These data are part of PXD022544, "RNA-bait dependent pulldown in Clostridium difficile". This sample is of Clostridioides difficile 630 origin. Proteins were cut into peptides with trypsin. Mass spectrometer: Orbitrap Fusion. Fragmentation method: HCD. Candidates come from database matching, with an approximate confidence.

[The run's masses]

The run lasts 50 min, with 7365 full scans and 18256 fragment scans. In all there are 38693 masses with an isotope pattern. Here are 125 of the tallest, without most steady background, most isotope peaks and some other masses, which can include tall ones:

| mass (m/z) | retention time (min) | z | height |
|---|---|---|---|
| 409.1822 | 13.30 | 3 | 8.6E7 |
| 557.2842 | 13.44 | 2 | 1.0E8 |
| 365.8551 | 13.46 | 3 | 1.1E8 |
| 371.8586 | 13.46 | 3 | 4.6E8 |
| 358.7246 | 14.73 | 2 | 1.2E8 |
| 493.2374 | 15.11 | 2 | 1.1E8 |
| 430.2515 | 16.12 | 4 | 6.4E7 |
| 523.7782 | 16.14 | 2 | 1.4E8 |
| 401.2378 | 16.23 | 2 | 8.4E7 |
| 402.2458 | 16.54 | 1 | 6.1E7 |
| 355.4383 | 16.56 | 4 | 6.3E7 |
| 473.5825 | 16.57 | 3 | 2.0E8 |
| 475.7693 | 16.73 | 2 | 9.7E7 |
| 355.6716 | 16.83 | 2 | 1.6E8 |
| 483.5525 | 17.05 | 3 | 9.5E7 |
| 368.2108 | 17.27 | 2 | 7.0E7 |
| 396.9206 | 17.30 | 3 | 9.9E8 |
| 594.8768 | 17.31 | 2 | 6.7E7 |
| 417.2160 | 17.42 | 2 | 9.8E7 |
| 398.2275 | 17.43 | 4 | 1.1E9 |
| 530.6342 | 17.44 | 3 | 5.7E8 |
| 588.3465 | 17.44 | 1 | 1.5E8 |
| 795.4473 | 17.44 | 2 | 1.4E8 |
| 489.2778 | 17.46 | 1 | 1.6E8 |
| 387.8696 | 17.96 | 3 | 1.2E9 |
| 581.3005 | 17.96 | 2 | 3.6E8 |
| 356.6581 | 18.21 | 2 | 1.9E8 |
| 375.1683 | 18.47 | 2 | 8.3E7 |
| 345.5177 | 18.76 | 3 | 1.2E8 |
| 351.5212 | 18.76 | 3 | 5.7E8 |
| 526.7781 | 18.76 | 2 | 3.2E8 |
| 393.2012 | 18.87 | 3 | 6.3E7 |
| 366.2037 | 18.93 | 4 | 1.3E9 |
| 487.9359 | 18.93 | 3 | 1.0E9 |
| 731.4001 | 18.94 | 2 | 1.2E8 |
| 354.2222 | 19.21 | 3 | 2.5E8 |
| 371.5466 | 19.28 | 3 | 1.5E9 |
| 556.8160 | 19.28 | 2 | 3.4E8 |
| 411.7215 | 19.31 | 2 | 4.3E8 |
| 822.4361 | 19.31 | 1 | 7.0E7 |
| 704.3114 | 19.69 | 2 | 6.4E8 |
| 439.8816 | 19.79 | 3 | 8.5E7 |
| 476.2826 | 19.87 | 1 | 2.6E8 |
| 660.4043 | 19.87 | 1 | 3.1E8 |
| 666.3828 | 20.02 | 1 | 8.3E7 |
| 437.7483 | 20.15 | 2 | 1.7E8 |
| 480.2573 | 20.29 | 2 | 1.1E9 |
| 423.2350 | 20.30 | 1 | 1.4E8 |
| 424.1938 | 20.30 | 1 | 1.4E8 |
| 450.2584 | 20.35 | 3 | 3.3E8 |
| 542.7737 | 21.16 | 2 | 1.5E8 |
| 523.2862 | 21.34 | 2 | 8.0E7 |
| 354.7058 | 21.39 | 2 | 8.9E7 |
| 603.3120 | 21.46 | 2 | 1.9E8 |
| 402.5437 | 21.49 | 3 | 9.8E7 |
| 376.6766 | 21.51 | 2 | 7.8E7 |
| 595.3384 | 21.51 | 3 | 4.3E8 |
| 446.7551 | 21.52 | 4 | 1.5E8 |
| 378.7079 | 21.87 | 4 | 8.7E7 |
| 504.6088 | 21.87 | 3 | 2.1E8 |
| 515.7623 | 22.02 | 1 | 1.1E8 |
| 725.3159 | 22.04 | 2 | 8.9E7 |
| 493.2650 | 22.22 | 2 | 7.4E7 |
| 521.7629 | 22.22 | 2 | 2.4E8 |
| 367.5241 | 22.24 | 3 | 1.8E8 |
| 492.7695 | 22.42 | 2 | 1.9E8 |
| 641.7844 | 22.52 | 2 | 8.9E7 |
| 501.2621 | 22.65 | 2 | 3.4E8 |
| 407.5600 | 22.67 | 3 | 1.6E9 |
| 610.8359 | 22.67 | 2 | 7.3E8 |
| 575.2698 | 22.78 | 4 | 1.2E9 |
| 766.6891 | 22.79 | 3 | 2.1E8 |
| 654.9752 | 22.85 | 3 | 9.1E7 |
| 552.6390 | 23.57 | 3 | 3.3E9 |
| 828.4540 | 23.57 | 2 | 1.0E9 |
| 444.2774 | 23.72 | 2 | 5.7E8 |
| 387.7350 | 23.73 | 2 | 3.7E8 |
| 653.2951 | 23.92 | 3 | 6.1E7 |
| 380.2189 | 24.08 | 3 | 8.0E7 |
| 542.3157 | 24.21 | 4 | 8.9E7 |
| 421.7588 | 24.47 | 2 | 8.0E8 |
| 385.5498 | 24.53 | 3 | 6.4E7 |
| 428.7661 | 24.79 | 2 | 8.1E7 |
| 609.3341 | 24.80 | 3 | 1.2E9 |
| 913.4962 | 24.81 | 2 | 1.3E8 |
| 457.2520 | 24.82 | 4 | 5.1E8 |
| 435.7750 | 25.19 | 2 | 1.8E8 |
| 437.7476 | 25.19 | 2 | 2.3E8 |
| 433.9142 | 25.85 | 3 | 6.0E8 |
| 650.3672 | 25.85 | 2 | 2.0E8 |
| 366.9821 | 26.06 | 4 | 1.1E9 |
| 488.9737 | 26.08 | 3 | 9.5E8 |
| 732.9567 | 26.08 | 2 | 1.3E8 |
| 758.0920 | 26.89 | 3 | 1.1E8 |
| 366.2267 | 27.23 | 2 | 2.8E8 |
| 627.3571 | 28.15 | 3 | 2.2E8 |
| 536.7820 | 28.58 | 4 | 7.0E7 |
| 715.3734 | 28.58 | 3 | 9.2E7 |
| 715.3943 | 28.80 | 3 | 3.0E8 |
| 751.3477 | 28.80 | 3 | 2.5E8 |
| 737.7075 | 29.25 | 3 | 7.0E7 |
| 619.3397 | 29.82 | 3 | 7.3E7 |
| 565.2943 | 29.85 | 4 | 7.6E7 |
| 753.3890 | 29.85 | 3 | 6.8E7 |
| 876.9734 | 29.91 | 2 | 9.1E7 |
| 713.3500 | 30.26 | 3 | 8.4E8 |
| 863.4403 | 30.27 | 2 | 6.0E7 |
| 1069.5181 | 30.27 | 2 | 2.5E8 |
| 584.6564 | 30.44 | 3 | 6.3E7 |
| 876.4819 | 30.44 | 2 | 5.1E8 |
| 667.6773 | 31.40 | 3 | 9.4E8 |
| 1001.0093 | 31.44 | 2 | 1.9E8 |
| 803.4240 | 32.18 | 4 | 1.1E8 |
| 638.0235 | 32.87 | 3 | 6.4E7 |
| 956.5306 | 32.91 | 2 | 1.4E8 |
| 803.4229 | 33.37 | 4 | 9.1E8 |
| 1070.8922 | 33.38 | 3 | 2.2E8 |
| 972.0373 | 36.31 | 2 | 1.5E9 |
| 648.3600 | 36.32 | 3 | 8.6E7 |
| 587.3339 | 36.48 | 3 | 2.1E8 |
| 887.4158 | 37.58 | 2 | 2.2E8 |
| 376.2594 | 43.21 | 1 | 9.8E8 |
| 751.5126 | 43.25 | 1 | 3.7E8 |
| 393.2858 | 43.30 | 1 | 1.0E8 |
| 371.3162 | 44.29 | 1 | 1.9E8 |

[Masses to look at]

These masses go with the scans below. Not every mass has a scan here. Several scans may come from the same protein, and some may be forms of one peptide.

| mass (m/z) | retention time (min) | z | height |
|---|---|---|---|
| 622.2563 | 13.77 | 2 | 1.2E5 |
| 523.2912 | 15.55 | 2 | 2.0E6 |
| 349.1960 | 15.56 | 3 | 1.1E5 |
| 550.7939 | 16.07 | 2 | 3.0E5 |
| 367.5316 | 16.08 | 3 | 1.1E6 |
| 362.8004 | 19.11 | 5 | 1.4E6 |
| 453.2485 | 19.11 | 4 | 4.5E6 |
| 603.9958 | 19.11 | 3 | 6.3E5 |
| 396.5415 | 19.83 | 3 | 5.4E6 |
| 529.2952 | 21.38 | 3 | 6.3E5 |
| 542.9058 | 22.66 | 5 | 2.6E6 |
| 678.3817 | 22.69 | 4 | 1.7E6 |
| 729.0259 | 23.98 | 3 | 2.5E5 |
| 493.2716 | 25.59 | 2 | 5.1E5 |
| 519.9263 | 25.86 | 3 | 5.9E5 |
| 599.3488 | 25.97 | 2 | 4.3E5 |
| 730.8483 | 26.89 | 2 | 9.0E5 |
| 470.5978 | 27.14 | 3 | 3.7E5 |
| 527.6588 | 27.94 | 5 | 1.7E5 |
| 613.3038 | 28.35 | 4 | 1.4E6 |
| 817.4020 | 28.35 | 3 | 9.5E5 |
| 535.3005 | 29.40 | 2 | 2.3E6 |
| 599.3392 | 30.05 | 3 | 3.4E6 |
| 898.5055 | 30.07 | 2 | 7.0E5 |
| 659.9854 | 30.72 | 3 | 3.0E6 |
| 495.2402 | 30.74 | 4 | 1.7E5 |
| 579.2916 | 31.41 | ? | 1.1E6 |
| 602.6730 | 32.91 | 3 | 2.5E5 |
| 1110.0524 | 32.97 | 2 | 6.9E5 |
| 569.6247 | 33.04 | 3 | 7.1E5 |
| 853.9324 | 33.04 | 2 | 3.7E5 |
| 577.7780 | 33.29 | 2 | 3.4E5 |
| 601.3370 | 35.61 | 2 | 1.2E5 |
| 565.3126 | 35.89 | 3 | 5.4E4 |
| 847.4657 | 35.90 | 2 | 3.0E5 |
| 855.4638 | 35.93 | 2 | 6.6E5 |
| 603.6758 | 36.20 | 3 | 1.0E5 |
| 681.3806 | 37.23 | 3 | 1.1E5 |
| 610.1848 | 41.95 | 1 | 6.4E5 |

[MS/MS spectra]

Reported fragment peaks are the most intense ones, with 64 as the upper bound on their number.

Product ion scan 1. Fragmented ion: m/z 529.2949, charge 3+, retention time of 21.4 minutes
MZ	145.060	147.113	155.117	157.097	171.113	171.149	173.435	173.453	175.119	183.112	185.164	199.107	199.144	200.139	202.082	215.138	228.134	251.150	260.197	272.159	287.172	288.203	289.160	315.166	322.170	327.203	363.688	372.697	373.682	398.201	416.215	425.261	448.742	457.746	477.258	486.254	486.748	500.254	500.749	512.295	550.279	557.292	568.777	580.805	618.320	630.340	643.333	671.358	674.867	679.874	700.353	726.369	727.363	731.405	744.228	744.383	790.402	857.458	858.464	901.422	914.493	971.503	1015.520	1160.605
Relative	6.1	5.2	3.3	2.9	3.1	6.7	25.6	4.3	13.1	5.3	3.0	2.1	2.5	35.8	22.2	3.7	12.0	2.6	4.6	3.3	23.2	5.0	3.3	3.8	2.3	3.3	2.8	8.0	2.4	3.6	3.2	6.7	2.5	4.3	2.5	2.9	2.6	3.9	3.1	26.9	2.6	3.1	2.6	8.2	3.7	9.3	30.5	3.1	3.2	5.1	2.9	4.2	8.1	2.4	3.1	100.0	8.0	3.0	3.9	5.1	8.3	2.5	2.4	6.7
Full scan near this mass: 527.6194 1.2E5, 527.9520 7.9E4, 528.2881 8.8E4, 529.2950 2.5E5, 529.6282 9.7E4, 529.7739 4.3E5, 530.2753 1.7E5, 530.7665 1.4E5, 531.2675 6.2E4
Suggested sequence: NIVVGANKTEYHIK
P(correct): 90%
Could also be: none
From: Proline--tRNA ligase 1 (proS1, Q18CD2)
Peak assignments:
  147.113 y1
  260.197 y2
  790.402 y6
  1160.605 y10
  580.805 y10++
  630.340 y11++
  679.874 y12++
  228.134 b2
  327.203 b3
  1015.520 y8-NH3
  200.139 a2
Another precursor seems to contribute: SGGITMSHLR, 2+, precursor 529.77. Ions: b2 145.060, y1 175.119, b3 202.082, y2 288.203, b4 315.166, b5 416.215, y3 425.261, y4 512.295, y5 643.333, y6 744.383, y9 971.503

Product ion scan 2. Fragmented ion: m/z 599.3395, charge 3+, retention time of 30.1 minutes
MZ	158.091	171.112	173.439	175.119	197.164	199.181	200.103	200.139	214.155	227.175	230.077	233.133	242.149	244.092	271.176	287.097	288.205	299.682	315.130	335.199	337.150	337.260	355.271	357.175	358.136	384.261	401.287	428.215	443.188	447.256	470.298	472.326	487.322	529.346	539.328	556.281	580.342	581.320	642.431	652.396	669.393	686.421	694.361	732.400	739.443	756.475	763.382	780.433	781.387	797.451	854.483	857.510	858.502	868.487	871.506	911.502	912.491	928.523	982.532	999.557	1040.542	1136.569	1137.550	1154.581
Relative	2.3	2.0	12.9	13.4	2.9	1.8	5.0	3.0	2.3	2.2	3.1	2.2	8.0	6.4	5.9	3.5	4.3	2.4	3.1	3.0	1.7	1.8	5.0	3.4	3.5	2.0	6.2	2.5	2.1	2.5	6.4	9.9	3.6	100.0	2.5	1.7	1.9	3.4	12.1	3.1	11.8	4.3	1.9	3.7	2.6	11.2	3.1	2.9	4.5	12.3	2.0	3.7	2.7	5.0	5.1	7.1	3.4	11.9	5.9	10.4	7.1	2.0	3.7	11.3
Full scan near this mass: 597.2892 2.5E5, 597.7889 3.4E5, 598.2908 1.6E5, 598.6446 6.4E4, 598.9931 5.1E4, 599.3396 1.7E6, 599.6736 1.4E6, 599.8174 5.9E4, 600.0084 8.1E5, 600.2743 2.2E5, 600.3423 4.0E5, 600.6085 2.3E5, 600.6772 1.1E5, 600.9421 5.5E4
Suggested sequence: KLLDQAQAGDNIGALLR
P(correct): 99%
Could also be: none
From: Elongation factor Tu (tuf1, Q18CE4)
Peak assignments:
  175.119 y1
  288.205 y2
  401.287 y3
  472.326 y4
  529.346 y5
  642.431 y6
  756.475 y7
  871.506 y8
  928.523 y9
  999.557 y10
  355.271 b3
  470.298 b4
  299.682 b5++
  669.393 b6
  335.199 b6++
  797.451 b7
  868.487 b8
  1040.542 b10
  1154.581 b11
  158.091 y1-NH3
  271.176 y2-NH3
  384.261 y3-NH3
  739.443 y7-NH3
  911.502 y9-NH3
  982.532 y10-NH3
  337.260 b3-H2O
  580.342 b5-H2O
  780.433 b7-NH3
  1136.569 b11-H2O
  1137.550 b11-NH3
  171.112 internal IG
  199.181 internal LL-CO
  200.103 internal QA
  227.175 internal LL
  230.077 internal DN
  242.149 internal IGA
  244.092 internal DQ
  287.097 internal GDN
  315.130 internal DQA
  357.175 internal LDQ
  358.136 internal AGDN
  428.215 internal LDQA
  443.188 internal DQAQ

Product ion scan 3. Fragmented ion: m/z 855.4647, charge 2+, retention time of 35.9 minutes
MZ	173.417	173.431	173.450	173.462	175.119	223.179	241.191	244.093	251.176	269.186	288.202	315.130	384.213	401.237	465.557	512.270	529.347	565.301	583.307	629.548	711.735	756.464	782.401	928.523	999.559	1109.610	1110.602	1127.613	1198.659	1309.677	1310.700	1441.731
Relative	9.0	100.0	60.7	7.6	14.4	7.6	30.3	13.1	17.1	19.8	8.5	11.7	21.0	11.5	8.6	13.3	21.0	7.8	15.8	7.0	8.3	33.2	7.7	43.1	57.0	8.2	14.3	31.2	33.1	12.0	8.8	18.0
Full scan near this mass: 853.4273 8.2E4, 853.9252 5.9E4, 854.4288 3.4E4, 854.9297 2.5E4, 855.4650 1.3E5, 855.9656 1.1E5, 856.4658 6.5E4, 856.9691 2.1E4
Against scan 2, the neutral mass is about 86.08 Da lighter. Recurring here: that scan's y1, y2, y5, y7, y9 and y10. Shifted by that mass: scan 2's b3 to 269.186 (b2 here), b4 to 384.213 (b3 here), b6 to 583.307 (b5 here), b8 to 782.401 (b7 here).
Suggested sequence: [Acetyl]-LLDQAQAGDNIGALLR
P(correct): 75%
Could also be: another sequence or form, probability 25%
From: Elongation factor Tu (tuf1, Q18CE4), if the peptide is right
Peak assignments:
  175.119 y1
  288.202 y2
  529.347 y5
  756.464 y7
  928.523 y9
  999.559 y10
  1127.613 y11
  1198.659 y12
  1441.731 y14
  269.186 b2
  384.213 b3
  512.270 b4
  583.307 b5
  782.401 b7
  1109.610 y11-H2O
  1110.602 y11-NH3
  1309.677 y13-NH3
  251.176 b2-H2O
  565.301 b5-H2O
  241.191 a2
  244.093 internal DQ
  315.130 internal DQA

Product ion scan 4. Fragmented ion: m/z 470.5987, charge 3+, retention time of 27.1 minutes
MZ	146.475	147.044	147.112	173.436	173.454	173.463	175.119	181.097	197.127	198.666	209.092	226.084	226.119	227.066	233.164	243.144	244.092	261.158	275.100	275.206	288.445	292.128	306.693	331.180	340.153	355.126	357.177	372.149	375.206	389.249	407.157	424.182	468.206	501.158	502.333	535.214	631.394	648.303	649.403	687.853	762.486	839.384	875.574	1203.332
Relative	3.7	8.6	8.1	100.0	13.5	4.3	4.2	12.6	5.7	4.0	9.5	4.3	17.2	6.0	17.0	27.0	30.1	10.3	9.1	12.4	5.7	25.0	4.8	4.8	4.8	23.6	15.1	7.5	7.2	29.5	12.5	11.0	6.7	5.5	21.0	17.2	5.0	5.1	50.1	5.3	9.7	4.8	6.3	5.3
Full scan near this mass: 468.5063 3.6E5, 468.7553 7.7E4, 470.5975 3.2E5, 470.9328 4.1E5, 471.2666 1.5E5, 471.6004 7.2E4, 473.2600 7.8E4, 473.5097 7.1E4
Suggested sequence: YQDQLIFINKK
P(correct): 99%
Could also be: none
From: Uncharacterized protein (CD630_27160, Q183F1)
Peak assignments:
  147.112 y1
  275.206 y2
  389.249 y3
  502.333 y4
  649.403 y5
  762.486 y6
  875.574 y7
  292.128 b2
  407.157 b3
  535.214 b4
  648.303 b5
  275.100 b2-NH3
  357.177 internal DQL
  372.149 internal QDQ

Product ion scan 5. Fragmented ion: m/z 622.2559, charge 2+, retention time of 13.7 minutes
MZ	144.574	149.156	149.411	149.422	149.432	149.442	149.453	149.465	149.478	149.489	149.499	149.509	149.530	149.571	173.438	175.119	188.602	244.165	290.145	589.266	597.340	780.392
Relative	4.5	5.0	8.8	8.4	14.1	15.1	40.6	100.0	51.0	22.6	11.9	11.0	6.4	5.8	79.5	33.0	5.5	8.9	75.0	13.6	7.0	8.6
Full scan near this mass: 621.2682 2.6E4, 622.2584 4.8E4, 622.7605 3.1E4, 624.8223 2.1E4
Suggested sequence: unidentified

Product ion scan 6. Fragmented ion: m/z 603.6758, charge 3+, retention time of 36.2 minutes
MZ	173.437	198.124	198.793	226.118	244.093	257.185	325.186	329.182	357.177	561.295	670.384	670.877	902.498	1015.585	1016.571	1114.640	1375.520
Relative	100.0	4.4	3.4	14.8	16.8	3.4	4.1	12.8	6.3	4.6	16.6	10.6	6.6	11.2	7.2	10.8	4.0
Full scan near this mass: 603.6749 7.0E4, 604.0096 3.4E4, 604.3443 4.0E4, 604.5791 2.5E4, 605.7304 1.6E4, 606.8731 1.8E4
Suggested sequence: AGDIIPQVLEVIKEER
P(correct): 90%
Could also be: none
From: DNA ligase (ligA, Q180F3)
Peak assignments:
  561.295 y4
  902.498 y7
  1015.585 y8
  1114.640 y9
  670.384 y11++
  244.093 b3
  357.177 b4
  329.182 y5-NH3++
  325.186 internal PQV

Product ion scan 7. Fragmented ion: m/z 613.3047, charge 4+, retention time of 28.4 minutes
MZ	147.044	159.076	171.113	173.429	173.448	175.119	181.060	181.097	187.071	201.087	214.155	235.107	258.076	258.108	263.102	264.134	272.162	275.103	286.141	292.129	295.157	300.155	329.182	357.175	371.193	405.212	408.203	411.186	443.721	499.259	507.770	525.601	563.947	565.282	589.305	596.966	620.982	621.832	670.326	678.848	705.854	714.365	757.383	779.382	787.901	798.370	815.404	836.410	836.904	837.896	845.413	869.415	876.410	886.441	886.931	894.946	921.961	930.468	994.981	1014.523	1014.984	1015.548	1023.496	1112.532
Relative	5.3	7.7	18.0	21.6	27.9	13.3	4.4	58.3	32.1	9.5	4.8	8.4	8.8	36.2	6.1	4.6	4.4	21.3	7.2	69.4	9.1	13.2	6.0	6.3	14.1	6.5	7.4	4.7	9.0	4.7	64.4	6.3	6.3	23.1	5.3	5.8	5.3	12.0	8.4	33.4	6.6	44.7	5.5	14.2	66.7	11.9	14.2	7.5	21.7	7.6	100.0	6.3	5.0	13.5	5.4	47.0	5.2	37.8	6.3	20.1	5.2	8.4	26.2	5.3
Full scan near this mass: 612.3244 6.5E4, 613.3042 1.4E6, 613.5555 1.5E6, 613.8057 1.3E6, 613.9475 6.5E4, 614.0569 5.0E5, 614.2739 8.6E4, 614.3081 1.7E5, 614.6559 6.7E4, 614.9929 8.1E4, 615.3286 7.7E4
Suggested sequence: YQLGEAVDFANIDKAPEERER
P(correct): 99%
Could also be: none
From: Elongation factor Tu (tuf1, Q18CE4)
Peak assignments:
  175.119 y1
  589.305 y4
  295.157 y4++
  815.404 y6
  408.203 y6++
  886.441 y7
  443.721 y7++
  1014.523 y8
  507.770 y8++
  565.282 y9++
  621.832 y10++
  678.848 y11++
  714.365 y12++
  787.901 y13++
  525.601 y13+++
  845.413 y14++
  563.947 y14+++
  894.946 y15++
  596.966 y15+++
  930.468 y16++
  994.981 y17++
  292.129 b2
  405.212 b3
  876.410 b8
  798.370 y6-NH3
  869.415 y7-NH3
  499.259 y8-NH3++
  1112.532 y9-NH3
  670.326 y11-NH3++
  705.854 y12-NH3++
  779.382 y13-NH3++
  836.410 y14-H2O++
  836.904 y14-NH3++
  921.961 y16-NH3++
  1014.984 y18-NH3++
  275.103 b2-NH3
  264.134 a2
  159.076 internal GE-CO
  171.113 internal LG
  187.071 internal GE
  201.087 internal EA
  235.107 internal DF-CO
  258.108 internal GEA
  263.102 internal DF
  286.141 internal AVD
  300.155 internal LGE
  357.175 internal GEAV
  371.193 internal LGEA

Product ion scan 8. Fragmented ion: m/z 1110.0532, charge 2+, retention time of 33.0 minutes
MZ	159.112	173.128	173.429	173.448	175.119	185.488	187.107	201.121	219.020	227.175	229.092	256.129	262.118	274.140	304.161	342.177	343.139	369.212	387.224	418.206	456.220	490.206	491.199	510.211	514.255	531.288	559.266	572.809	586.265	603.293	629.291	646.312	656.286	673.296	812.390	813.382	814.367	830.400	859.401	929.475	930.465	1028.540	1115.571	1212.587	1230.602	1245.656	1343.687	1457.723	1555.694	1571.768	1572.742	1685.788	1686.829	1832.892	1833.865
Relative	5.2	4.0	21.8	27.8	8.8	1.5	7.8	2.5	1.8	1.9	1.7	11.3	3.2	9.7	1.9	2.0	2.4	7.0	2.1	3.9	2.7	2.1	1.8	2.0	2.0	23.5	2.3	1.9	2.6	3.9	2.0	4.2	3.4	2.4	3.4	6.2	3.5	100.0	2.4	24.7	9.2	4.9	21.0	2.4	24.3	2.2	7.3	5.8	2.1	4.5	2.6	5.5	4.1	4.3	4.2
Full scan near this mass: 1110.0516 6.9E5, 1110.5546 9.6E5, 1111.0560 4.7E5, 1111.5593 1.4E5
Suggested sequence: SVSIFNNNIDSVVPSDLNER
P(correct): 99%
Could also be: none
From: Uncharacterized protein (CD630_27160, Q183F1)
Peak assignments:
  175.119 y1
  304.161 y2
  418.206 y3
  531.288 y4
  646.312 y5
  830.400 y7
  929.475 y8
  1028.540 y9
  1115.571 y10
  1230.602 y11
  1343.687 y12
  1457.723 y13
  1571.768 y14
  1685.788 y15
  1832.892 y16
  187.107 b2
  274.140 b3
  387.224 b4
  514.255 y4-NH3
  629.291 y5-NH3
  812.390 y7-H2O
  813.382 y7-NH3
  1212.587 y11-H2O
  256.129 b3-H2O
  369.212 b4-H2O
  859.401 b8-NH3
  159.112 a2
  173.128 internal SI-CO
  201.121 internal SI
  229.092 internal NN
  262.118 internal FN
  342.177 internal NNI
  343.139 internal NNN
  456.220 internal NNNI
  490.206 internal FNNN
  656.286 internal PSDLNE

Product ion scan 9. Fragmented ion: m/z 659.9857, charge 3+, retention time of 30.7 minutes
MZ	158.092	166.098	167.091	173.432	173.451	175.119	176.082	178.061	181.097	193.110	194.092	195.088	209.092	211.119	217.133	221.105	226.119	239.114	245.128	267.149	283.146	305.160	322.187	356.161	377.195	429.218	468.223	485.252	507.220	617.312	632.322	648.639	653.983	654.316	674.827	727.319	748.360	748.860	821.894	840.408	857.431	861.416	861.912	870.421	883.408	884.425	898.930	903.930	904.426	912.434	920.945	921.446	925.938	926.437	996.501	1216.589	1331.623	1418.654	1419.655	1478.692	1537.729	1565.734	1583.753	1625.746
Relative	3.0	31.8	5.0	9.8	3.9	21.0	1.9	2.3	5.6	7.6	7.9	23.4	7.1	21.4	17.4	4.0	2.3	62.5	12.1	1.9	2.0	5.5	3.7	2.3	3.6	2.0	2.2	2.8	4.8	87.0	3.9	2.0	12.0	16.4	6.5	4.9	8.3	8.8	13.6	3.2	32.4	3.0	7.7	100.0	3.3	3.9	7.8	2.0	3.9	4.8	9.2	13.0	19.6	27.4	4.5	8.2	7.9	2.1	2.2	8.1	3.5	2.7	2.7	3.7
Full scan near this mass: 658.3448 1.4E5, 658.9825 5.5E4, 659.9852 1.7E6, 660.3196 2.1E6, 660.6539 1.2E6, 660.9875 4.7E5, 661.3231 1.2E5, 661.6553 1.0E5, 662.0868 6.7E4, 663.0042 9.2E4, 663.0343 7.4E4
Suggested sequence: HTPFFDGYRPQFYFR
P(correct): 99%
Could also be: none
From: Elongation factor Tu (tuf1, Q18CE4)
Peak assignments:
  175.119 y1
  322.187 y2
  485.252 y3
  632.322 y4
  857.431 y6
  429.218 y6++
  617.312 y9++
  674.827 y10++
  748.360 y11++
  821.894 y12++
  870.421 y13++
  920.945 y14++
  239.114 b2
  158.092 y1-NH3
  305.160 y2-NH3
  468.223 y3-NH3
  840.408 y6-NH3
  996.501 y7-NH3
  1216.589 y9-NH3
  1331.623 y10-NH3
  1478.692 y11-NH3
  1625.746 y12-NH3
  861.416 y13-H2O++
  861.912 y13-NH3++
  912.434 y14-NH3++
  221.105 b2-H2O
  727.319 b6-H2O
  211.119 a2
  653.983 p-H2O+++
  654.316 p-NH3+++
  217.133 internal PF-CO
  226.119 internal PQ
  245.128 internal PF
  377.195 internal GYR
  748.860 y11++ iso1
  921.446 y14++ iso1

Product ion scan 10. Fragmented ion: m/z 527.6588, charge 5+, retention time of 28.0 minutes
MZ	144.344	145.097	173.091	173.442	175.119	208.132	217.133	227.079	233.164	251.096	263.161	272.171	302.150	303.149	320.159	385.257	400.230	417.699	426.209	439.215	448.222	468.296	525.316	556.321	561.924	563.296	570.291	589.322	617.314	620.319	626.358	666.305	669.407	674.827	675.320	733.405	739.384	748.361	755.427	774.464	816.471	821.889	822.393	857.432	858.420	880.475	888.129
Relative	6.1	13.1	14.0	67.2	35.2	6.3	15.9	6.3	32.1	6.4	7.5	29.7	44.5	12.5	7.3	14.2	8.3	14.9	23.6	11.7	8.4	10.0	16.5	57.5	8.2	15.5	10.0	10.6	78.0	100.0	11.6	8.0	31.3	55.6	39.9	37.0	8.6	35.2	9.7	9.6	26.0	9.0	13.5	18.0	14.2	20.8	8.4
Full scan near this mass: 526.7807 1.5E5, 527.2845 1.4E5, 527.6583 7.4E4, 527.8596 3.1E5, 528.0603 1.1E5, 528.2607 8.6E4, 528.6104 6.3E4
Relative to scan 9, the neutral mass is about 656.32 Da heavier. Shared peaks include that scan's y1, y6, y9++, y10++, y11++ and y12++.
Suggested sequence: KEEGGRHTPFFDGYRPQFYFR
P(correct): 90%
Could also be: none
From: Elongation factor Tu (tuf1, Q18CE4)
Peak assignments:
  175.119 y1
  857.432 y6
  617.314 y9++
  674.827 y10++
  748.361 y11++
  821.889 y12++
  448.222 b8++
  570.291 b10++
  666.305 y10-NH3++
  439.215 b8-H2O++
  822.393 y12++ iso1

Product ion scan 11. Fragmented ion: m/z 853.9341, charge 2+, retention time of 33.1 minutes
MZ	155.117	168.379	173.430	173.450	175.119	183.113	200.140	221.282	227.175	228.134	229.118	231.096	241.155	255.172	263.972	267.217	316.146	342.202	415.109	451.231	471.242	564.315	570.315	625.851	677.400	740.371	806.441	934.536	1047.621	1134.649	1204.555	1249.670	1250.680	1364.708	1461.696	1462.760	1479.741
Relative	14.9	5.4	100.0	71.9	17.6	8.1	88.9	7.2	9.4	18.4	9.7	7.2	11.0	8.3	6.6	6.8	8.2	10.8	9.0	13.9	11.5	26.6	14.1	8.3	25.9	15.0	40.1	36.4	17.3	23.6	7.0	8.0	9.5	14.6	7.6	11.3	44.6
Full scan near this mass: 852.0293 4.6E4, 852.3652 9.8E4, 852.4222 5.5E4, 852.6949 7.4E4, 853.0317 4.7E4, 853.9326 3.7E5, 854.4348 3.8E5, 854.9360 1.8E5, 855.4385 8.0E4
Suggested sequence: NIDDDSIKEILFER
P(correct): 99%
Could also be: none
From: Uncharacterized protein (CD630_27160, Q183F1)
Peak assignments:
  175.119 y1
  451.231 y3
  564.315 y4
  677.400 y5
  806.441 y6
  934.536 y7
  1047.621 y8
  1134.649 y9
  1249.670 y10
  1364.708 y11
  1479.741 y12
  740.371 y12++
  228.134 b2
  200.140 a2
  227.175 internal IL
  229.118 internal ID
  1250.680 y10 iso1

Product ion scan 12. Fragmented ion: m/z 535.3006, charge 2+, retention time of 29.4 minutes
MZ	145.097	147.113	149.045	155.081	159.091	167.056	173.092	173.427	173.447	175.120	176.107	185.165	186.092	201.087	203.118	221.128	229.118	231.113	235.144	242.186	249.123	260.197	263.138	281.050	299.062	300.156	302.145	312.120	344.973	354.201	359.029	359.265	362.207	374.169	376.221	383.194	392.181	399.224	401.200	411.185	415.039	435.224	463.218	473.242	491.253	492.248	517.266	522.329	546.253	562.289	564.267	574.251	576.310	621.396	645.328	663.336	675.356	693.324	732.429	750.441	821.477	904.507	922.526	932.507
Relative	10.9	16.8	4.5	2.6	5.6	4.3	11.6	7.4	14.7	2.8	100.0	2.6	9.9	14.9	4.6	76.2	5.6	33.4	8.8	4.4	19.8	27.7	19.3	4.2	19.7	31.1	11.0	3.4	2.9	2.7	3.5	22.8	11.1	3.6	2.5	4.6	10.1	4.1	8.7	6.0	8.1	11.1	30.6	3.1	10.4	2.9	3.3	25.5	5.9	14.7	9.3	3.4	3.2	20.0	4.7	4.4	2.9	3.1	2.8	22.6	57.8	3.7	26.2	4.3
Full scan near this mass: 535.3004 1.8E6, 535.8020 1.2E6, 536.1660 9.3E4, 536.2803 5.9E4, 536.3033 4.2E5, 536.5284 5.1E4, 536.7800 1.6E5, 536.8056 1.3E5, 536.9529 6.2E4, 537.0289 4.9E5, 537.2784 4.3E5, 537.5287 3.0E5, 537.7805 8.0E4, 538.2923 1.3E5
Suggested sequence: FTAEVYVLK
P(correct): 99%
Could also be: none
From: Elongation factor Tu (tuf1, Q18CE4)
Peak assignments:
  147.113 y1
  260.197 y2
  359.265 y3
  522.329 y4
  621.396 y5
  750.441 y6
  821.477 y7
  922.526 y8
  249.123 b2
  242.186 y2-H2O
  732.429 y6-H2O
  904.507 y8-H2O
  231.113 b2-H2O
  693.324 b6-H2O
  221.128 a2
  145.097 internal TA-CO
  155.081 internal TA-H2O
  173.092 internal TA
  201.087 internal AE
  229.118 internal EV
  235.144 internal VY-CO
  263.138 internal VY
  300.156 internal AEV
  362.207 internal VYV
  374.169 internal EVY-H2O
  376.221 internal YVL
  392.181 internal EVY
  401.200 internal TAEV
  463.218 internal AEVY
  491.253 internal EVYV

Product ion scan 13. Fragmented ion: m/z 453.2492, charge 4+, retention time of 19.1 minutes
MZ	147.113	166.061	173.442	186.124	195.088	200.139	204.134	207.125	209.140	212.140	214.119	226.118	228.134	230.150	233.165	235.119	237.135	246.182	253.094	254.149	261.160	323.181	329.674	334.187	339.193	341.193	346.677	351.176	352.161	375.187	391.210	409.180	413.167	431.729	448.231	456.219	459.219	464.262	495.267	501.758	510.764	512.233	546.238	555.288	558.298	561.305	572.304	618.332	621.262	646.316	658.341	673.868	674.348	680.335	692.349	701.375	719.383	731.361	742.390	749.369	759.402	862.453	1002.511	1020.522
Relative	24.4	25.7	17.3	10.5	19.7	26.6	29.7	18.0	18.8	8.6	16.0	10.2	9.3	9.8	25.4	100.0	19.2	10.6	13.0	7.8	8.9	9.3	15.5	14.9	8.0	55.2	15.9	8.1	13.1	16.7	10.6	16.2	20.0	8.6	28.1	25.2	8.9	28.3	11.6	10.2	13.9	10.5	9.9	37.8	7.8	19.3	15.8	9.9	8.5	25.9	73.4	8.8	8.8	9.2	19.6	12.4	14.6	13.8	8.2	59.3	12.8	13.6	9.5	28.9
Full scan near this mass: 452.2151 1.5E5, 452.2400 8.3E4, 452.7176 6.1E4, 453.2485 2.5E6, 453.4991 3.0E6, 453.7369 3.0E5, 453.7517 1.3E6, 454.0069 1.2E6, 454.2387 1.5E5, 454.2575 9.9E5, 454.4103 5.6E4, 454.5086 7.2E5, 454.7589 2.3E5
Suggested sequence: TKPHVNIGTIGHVDHGK
P(correct): 99%
Could also be: none
From: Elongation factor Tu (tuf1, Q18CE4)
Peak assignments:
  147.113 y1
  204.134 y2
  341.193 y3
  456.219 y4
  555.288 y5
  692.349 y6
  346.677 y6++
  749.369 y7
  375.187 y7++
  862.453 y8
  431.729 y8++
  1020.522 y10
  510.764 y10++
  673.868 y13++
  742.390 y14++
  495.267 y14+++
  230.150 b2
  464.262 b4
  339.193 b6++
  186.124 y2-H2O
  323.181 y3-H2O
  731.361 y7-H2O
  1002.511 y10-H2O
  501.758 y10-H2O++
  558.298 y11-H2O++
  212.140 b2-H2O
  334.187 internal PHV
  351.176 internal HVN
  352.161 internal HVD
  409.180 internal GHVD
  448.231 internal PHVN
  618.332 internal PHVNIG

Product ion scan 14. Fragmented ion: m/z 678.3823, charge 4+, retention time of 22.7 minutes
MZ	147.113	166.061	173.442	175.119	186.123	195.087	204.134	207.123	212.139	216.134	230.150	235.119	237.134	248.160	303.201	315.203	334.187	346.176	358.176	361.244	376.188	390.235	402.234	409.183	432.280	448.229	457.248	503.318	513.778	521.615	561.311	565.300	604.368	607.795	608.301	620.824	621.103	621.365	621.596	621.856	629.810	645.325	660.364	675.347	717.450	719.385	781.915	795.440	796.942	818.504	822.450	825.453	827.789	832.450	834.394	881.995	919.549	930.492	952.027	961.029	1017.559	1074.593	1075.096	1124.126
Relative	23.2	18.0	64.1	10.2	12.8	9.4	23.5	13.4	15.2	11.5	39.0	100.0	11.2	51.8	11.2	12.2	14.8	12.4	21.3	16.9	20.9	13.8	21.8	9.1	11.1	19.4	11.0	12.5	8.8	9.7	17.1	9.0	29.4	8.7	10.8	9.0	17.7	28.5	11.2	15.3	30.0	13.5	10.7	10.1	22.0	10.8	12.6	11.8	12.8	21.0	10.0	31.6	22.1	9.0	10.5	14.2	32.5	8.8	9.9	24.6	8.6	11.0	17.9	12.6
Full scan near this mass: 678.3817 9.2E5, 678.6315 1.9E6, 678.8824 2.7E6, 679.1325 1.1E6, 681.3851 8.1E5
Relative to scan 13, this peptide measures about 900.53 Da heavier. Shared peaks include scan 13's b2 and y1. Moved by the same mass, divided by the ion's charge: that scan's y6++ to 796.942 (y15++ here), y7++ to 825.453 (y16++ here), y8++ to 881.995 (y17++ here), y10++ to 961.029 (y19++ here), y13++ to 1124.126 (y22++ here).
Suggested sequence: TKPHVNIGTIGHVDHGKTTLTAAITK
P(correct): 99%
Could also be: none
From: Elongation factor Tu (tuf1, Q18CE4)
Peak assignments:
  147.113 y1
  248.160 y2
  361.244 y3
  432.280 y4
  503.318 y5
  604.368 y6
  717.450 y7
  818.504 y8
  919.549 y9
  621.365 y12++
  796.942 y15++
  825.453 y16++
  881.995 y17++
  961.029 y19++
  1074.593 y21++
  1124.126 y22++
  795.440 y23+++
  827.789 y24+++
  230.150 b2
  952.027 y19-H2O++
  212.139 b2-H2O
  186.123 internal GK
  195.087 internal GH
  207.123 internal PH-CO
  235.119 internal PH
  237.134 internal HV
  334.187 internal PHV
  409.183 internal GHVD
  448.229 internal PHVN
  561.311 internal PHVNI
  1075.096 y21++ iso1

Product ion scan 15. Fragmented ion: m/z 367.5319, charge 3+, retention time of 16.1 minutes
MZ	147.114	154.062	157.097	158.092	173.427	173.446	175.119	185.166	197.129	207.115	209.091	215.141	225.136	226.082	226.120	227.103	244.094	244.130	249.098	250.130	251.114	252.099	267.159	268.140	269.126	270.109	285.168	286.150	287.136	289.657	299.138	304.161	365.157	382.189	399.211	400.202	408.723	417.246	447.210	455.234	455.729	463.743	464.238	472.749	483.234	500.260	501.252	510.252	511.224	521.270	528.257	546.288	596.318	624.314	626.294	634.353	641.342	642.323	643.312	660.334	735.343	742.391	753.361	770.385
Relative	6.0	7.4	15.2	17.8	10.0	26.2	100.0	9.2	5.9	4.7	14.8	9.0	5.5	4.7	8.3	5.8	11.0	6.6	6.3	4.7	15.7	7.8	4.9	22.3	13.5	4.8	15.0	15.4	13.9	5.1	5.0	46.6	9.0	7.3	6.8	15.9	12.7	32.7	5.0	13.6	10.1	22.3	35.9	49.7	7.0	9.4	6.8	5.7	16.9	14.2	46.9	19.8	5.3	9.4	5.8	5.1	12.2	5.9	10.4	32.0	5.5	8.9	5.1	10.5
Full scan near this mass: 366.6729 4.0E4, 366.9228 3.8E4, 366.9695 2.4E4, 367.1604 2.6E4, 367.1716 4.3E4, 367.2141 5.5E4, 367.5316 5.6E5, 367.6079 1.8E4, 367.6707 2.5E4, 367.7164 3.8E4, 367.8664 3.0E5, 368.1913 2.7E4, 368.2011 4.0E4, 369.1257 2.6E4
Suggested sequence: GVQRNEIER
P(correct): 99%
Could also be: none
From: Elongation factor Tu (tuf1, Q18CE4)
Peak assignments:
  175.119 y1
  304.161 y2
  417.246 y3
  546.288 y4
  660.334 y5
  408.723 y6++
  472.749 y7++
  157.097 b2
  399.211 b7++
  463.743 b8++
  158.092 y1-NH3
  286.150 y2-H2O
  287.136 y2-NH3
  642.323 y5-H2O
  643.312 y5-NH3
  400.202 y6-NH3++
  464.238 y7-NH3++
  226.082 internal NE-H2O
  244.094 internal NE
  285.168 internal QR

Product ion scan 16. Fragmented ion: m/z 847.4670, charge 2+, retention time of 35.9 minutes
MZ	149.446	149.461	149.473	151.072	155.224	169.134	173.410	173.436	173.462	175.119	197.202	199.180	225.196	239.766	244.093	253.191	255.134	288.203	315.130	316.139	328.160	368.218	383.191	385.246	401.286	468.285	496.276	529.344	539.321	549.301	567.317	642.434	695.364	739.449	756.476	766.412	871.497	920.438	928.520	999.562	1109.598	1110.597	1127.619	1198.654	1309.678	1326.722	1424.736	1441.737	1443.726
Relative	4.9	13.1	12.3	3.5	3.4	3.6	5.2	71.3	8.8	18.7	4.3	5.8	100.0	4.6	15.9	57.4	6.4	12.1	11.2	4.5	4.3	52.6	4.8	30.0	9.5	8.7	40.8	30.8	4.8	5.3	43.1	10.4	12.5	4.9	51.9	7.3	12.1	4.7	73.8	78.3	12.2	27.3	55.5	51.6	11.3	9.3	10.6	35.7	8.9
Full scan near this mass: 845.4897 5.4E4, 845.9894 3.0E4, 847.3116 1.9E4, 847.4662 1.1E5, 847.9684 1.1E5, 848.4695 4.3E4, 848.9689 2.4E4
Against scan 2, the neutral mass is about 102.08 Da lighter. The peaks in common include that scan's y2, y3, y5, y6, y7, y8, y9 and y10. Moved by the same mass: that scan's b3 to 253.191 (b2 here), b4 to 368.218 (b3 here), b6 to 567.317 (b5 here), b7 to 695.364 (b6 here), b8 to 766.412 (b7 here).
Suggested sequence: [Delta:H(2)C(2)]-LLDQAQAGDNIGALLR
P(correct): 85%
Could also be: another sequence or form, probability 15%
From: Elongation factor Tu (tuf1, Q18CE4)
Peak assignments:
  175.119 y1
  288.203 y2
  401.286 y3
  529.344 y5
  642.434 y6
  756.476 y7
  871.497 y8
  928.520 y9
  999.562 y10
  1127.619 y11
  1198.654 y12
  1326.722 y13
  1441.737 y14
  253.191 b2
  368.218 b3
  496.276 b4
  567.317 b5
  695.364 b6
  766.412 b7
  739.449 y7-NH3
  1109.598 y11-H2O
  1110.597 y11-NH3
  1309.678 y13-NH3
  1424.736 y14-NH3
  549.301 b5-H2O
  920.438 b9-H2O
  225.196 a2
  468.285 a4
  539.321 a5
  244.093 internal DQ
  315.130 internal DQA
  328.160 internal QAQ

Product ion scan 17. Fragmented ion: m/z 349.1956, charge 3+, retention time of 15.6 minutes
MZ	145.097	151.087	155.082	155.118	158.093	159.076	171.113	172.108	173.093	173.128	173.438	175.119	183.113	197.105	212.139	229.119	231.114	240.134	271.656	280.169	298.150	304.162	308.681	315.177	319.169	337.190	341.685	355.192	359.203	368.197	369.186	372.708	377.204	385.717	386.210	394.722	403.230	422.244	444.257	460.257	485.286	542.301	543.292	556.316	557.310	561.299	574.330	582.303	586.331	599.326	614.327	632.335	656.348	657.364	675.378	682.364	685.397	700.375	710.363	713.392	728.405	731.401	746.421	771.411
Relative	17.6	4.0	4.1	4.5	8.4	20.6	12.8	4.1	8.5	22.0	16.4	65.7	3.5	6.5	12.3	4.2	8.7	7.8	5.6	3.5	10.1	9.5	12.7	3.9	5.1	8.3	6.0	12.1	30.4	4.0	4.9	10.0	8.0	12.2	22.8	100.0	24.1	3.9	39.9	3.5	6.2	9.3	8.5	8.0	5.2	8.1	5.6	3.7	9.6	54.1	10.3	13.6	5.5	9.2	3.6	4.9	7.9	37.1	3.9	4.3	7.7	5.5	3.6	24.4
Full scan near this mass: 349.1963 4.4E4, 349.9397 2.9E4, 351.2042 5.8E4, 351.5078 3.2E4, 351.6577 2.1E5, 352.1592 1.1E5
Suggested sequence: GTVATGRVER
P(correct): 99%
Could also be: none
From: Elongation factor Tu (tuf1, Q18CE4)
Peak assignments:
  175.119 y1
  304.162 y2
  403.230 y3
  280.169 y4++
  308.681 y5++
  359.203 y6++
  394.722 y7++
  444.257 y8++
  159.076 b2
  158.093 y1-NH3
  542.301 y4-NH3
  271.656 y4-NH3++
  599.326 y5-NH3
  700.375 y6-NH3
  771.411 y7-NH3
  385.717 y7-H2O++
  240.134 b3-H2O
  145.097 internal AT-CO
  155.082 internal AT-H2O
  171.113 internal VA
  173.093 internal AT
  229.119 internal VE
  315.177 internal TGR

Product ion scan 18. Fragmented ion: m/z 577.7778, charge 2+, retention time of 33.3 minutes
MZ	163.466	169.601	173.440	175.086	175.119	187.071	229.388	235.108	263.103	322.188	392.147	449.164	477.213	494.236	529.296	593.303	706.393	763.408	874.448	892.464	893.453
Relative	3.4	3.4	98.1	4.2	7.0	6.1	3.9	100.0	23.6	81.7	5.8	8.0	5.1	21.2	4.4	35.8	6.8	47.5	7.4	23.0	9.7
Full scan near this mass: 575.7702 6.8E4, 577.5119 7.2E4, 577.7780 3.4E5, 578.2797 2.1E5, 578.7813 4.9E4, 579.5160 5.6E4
Suggested sequence: DFEGIVGDFR
P(correct): 99%
Could also be: none
From: Proline--tRNA ligase 1 (proS1, Q18CD2)
Peak assignments:
  175.119 y1
  322.188 y2
  494.236 y4
  593.303 y5
  706.393 y6
  763.408 y7
  892.464 y8
  263.103 b2
  392.147 b3
  449.164 b4
  477.213 y4-NH3
  874.448 y8-H2O
  235.108 a2
  187.071 internal EG

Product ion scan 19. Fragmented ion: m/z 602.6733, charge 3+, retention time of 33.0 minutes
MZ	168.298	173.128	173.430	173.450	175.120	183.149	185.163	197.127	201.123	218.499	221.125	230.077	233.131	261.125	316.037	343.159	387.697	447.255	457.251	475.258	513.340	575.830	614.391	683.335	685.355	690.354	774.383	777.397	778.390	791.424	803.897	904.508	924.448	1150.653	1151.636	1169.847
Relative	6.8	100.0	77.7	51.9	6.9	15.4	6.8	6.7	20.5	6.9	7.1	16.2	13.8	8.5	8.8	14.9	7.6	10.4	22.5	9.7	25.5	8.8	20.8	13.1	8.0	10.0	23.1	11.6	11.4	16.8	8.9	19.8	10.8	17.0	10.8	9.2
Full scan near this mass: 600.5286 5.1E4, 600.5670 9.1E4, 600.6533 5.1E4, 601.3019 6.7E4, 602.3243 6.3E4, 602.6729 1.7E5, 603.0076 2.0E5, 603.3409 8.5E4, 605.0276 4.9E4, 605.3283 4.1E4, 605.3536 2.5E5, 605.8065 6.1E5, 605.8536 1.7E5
Suggested sequence: SLDNIIFVISGEDKKK
P(correct): 80%
Could also be: another sequence or form, probability 20%
From: Uncharacterized protein (CD630_27160, Q183F1), if the peptide is right
Peak assignments:
  791.424 y7
  904.508 y8
  1150.653 y10
  575.830 y10++
  201.123 b2
  173.128 a2
  343.159 internal LDN

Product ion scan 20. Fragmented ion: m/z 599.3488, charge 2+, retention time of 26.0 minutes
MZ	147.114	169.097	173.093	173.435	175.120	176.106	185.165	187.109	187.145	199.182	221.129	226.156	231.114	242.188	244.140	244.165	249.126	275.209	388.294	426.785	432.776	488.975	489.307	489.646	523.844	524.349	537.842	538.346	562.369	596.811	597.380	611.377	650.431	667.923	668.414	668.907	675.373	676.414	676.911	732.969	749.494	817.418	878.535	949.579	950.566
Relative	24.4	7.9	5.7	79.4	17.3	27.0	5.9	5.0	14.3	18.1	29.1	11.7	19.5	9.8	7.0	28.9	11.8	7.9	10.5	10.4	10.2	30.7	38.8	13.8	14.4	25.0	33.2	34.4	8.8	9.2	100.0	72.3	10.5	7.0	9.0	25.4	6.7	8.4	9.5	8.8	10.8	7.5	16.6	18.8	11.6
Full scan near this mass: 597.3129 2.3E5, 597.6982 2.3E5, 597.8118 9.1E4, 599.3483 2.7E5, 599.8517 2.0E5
Compared with scan 12, this peptide measures about 128.10 Da heavier. The peaks in common include that scan's b2 and y1. Shifted by that mass: that scan's y2 to 388.294 (y3 here), y4 to 650.431 (y5 here), y5 to 749.494 (y6 here), y6 to 878.535 (y7 here), y7 to 949.579 (y8 here).
Suggested sequence: FTAEVYVLKK
P(correct): 99%
Could also be: none
From: Elongation factor Tu (tuf1, Q18CE4)
Peak assignments:
  147.114 y1
  275.209 y2
  388.294 y3
  650.431 y5
  749.494 y6
  878.535 y7
  949.579 y8
  249.126 b2
  231.114 b2-H2O
  221.129 a2

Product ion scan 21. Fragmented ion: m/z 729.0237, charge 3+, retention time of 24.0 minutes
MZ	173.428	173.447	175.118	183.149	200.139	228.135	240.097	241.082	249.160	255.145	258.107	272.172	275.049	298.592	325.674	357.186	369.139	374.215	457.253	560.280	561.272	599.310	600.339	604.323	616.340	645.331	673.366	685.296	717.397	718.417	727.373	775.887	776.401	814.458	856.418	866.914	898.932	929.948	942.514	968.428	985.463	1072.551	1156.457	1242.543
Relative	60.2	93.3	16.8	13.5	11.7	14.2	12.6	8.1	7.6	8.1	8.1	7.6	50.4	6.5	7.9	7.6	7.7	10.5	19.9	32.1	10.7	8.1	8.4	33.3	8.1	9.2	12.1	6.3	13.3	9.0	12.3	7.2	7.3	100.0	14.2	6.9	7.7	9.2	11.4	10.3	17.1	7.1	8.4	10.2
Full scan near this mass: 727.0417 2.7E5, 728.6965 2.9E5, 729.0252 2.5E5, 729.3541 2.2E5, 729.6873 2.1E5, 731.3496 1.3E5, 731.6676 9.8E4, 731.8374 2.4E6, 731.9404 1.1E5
Suggested sequence: KVNEQQEEQEQ[Deamidated]PLFANPR
P(correct): 35%
Could also be: KVNEQQEEQEQPLFANPR as its M+1 isotope, probability 25%; KVNEQQEEQ[Deamidated]EQPLFANPR, probability 25%
Deamidation and a 13C precursor both add about 1 Da.
From: DNA ligase (ligA, Q180F3)
Peak assignments (best match):
  175.118 y1
  272.172 y2
  457.253 y4
  604.323 y5
  717.397 y6
  814.458 y7
  1072.551 y9
  599.310 b5
  727.373 b6
  856.418 b7
  985.463 b8
  1242.543 b10
  255.145 y2-NH3
  968.428 b8-NH3

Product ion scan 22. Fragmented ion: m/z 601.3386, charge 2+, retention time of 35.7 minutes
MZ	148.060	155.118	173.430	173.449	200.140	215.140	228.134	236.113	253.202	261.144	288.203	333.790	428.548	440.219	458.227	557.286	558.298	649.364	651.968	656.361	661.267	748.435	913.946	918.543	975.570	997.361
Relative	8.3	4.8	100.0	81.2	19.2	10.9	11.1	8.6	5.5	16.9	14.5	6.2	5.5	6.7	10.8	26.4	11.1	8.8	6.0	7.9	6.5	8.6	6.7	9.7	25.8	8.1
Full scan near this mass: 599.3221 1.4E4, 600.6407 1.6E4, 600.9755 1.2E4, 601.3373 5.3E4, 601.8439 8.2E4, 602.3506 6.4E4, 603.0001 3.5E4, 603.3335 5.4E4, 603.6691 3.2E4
Suggested sequence: [Acetyl]-TVASGVVATIIE
P(correct): 35%
Could also be: another sequence or form, probability 65%
From: Elongation factor Tu (tuf1, Q18CE4), if the peptide is right
Peak assignments:
  148.060 y1
  261.144 y2
  458.227 b5
  557.286 b6
  656.361 b7
  440.219 b5-H2O
  215.140 a2

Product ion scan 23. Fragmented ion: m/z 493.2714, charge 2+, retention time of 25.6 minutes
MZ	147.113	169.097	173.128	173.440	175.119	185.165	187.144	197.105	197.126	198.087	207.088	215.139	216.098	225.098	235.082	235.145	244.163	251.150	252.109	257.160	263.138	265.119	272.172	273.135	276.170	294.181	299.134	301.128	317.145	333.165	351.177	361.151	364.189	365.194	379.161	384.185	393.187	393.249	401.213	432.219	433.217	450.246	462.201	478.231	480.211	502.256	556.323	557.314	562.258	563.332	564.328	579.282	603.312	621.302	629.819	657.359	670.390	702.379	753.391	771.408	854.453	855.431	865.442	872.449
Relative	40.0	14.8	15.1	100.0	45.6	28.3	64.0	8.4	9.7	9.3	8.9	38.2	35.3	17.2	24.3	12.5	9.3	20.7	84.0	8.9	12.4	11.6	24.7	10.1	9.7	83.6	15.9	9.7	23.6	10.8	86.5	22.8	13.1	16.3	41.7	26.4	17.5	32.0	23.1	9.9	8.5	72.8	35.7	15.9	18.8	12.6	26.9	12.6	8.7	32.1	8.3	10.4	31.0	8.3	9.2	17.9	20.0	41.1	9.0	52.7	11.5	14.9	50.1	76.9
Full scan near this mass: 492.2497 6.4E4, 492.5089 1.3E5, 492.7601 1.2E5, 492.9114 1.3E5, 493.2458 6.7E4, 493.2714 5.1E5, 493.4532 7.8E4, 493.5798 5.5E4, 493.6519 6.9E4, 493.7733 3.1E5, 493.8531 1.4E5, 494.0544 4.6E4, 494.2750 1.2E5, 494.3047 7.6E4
Suggested sequence: ITNTYVFK
P(correct): 99%
Could also be: none
From: Uncharacterized protein (CD630_27160, Q183F1)
Peak assignments:
  147.113 y1
  294.181 y2
  393.249 y3
  657.359 y5
  771.408 y6
  872.449 y7
  215.139 b2
  276.170 y2-H2O
  753.391 y6-H2O
  855.431 y7-NH3
  197.126 b2-H2O
  187.144 a2
  299.134 internal TNT-H2O
  317.145 internal TNT
  361.151 internal NTY-H2O
  364.189 internal TYV
  379.161 internal NTY
  478.231 internal NTYV
  480.211 internal TNTY
Another precursor seems to contribute: NHVVIFPASHYVTTPER, 4+, precursor 492.51. Ions: y1 175.119, b2 252.109, b3 351.177, y3 401.213, b4 450.246, b5 563.332, y5 603.312, y6 702.379, y7 865.442

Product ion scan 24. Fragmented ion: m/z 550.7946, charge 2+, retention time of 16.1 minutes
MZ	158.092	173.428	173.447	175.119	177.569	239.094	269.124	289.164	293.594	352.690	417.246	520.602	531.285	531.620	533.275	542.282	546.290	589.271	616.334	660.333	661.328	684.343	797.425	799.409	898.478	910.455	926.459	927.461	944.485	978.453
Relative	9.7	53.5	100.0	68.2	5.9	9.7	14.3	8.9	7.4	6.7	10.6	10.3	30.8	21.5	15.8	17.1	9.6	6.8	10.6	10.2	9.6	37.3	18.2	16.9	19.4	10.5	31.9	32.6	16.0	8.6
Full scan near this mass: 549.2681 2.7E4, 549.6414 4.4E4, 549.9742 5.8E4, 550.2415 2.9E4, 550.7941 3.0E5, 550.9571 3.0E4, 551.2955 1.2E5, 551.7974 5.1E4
Same neutral mass as scan 15, at another charge and at about the same time. Shared peaks include that scan's y1, y3, y4 and y5.
Suggested sequence: GVQRNEIER
P(correct): 99%
Could also be: none
From: Elongation factor Tu (tuf1, Q18CE4)
Peak assignments:
  175.119 y1
  417.246 y3
  546.290 y4
  660.333 y5
  944.485 y7
  684.343 b6
  797.425 b7
  926.459 b8
  158.092 y1-NH3
  799.409 y6-NH3
  927.461 y7-NH3
  898.478 a8
  542.282 p-NH3++

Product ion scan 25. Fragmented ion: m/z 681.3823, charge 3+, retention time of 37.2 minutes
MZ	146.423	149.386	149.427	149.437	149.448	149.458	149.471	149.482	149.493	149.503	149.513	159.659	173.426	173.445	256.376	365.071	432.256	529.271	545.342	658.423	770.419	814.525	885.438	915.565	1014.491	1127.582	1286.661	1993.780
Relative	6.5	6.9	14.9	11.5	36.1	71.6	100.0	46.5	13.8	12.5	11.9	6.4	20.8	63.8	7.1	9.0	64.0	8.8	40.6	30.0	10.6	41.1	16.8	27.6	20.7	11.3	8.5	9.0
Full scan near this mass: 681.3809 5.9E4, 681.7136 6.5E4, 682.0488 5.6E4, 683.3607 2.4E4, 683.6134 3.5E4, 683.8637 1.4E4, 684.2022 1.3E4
Suggested sequence: KGGTANLQDELTGVLIGLSR
P(correct): 90%
Could also be: none
From: Hydroxylamine reductase (hcp, Q185V5)
Peak assignments:
  432.256 y4
  545.342 y5
  658.423 y6
  814.525 y8
  915.565 y9
  529.271 b6
  770.419 b8
  885.438 b9
  1014.491 b10
  1127.582 b11

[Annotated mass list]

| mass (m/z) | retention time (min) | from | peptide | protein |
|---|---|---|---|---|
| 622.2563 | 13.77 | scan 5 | unknown | - |
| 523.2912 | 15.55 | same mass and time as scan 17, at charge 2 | GTVATGRVER | tuf1 |
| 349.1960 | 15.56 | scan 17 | GTVATGRVER | tuf1 |
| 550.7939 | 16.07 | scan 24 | GVQRNEIER | tuf1 |
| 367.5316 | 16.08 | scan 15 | GVQRNEIER | tuf1 |
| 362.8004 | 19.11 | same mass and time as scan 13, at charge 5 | TKPHVNIGTIGHVDHGK | tuf1 |
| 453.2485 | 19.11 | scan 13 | TKPHVNIGTIGHVDHGK | tuf1 |
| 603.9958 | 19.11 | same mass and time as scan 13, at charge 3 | TKPHVNIGTIGHVDHGK | tuf1 |
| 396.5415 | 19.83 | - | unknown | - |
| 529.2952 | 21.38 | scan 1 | NIVVGANKTEYHIK | proS1 |
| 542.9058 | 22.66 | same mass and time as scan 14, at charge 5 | TKPHVNIGTIGHVDHGKTTLTAAITK | tuf1 |
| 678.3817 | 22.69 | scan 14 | TKPHVNIGTIGHVDHGKTTLTAAITK | tuf1 |
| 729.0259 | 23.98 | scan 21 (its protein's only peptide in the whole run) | KVNEQQEEQEQ[Deamidated]PLFANPR (uncertain) | ligA (rests on one peptide) |
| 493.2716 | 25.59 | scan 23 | ITNTYVFK | Uncharacterized protein (Q183F1) |
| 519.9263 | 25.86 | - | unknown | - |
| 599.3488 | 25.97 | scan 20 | FTAEVYVLKK | tuf1 |
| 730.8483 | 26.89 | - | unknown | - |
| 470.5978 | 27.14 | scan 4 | YQDQLIFINKK | Uncharacterized protein (Q183F1) |
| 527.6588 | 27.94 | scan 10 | KEEGGRHTPFFDGYRPQFYFR | tuf1 |
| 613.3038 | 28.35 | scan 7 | YQLGEAVDFANIDKAPEERER | tuf1 |
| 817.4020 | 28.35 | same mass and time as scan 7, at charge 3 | YQLGEAVDFANIDKAPEERER | tuf1 |
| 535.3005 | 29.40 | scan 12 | FTAEVYVLK | tuf1 |
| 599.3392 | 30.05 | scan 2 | KLLDQAQAGDNIGALLR | tuf1 |
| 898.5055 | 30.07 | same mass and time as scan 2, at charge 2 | KLLDQAQAGDNIGALLR | tuf1 |
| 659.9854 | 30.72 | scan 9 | HTPFFDGYRPQFYFR | tuf1 |
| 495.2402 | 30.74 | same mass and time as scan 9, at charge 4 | HTPFFDGYRPQFYFR | tuf1 |
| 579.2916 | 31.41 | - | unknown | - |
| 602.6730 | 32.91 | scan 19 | SLDNIIFVISGEDKKK (uncertain) | Uncharacterized protein (Q183F1), if the peptide is right |
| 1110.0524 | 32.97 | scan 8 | SVSIFNNNIDSVVPSDLNER | Uncharacterized protein (Q183F1) |
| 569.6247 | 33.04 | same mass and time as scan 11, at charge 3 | NIDDDSIKEILFER | Uncharacterized protein (Q183F1) |
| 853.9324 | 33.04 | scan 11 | NIDDDSIKEILFER | Uncharacterized protein (Q183F1) |
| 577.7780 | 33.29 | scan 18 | DFEGIVGDFR | proS1 |
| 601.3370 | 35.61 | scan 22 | [Acetyl]-TVASGVVATIIE (only a guess) | tuf1, if the peptide is right |
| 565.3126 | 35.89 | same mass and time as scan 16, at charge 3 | [Delta:H(2)C(2)]-LLDQAQAGDNIGALLR | tuf1 |
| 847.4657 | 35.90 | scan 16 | [Delta:H(2)C(2)]-LLDQAQAGDNIGALLR | tuf1 |
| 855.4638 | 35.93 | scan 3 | [Acetyl]-LLDQAQAGDNIGALLR (uncertain) | tuf1, if the peptide is right |
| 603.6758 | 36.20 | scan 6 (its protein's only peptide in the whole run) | AGDIIPQVLEVIKEER | ligA (rests on one peptide) |
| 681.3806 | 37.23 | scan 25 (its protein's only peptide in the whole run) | KGGTANLQDELTGVLIGLSR | hcp (rests on one peptide) |
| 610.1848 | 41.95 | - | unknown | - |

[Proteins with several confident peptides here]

- Scans 1 and 18: 2 peptides of Proline--tRNA ligase 1 (proS1, Q18CD2). These scans cover residues 354-367 and 374-383 of its 571 residues.
- Scans 2, 7, 9, 10, 12, 13, 14, 15, 16, 17, 20 and 24: 11 peptides of Elongation factor Tu (tuf1, Q18CE4). These scans cover residues 9-34, 40-60, 227-236, 267-292 and 308-337 of its 397 residues. Scans 3 and 22 may belong here too.
- Scans 4, 8, 11 and 23: 4 peptides of Uncharacterized protein (CD630_27160, Q183F1). These scans cover residues 191-210, 250-260 and 598-619 of its 663 residues. Scan 19 may belong here too.
- Scans 6 and 21: 2 peptides of DNA ligase (ligA, Q180F3). These scans cover residues 177-194 and 373-388 of its 674 residues.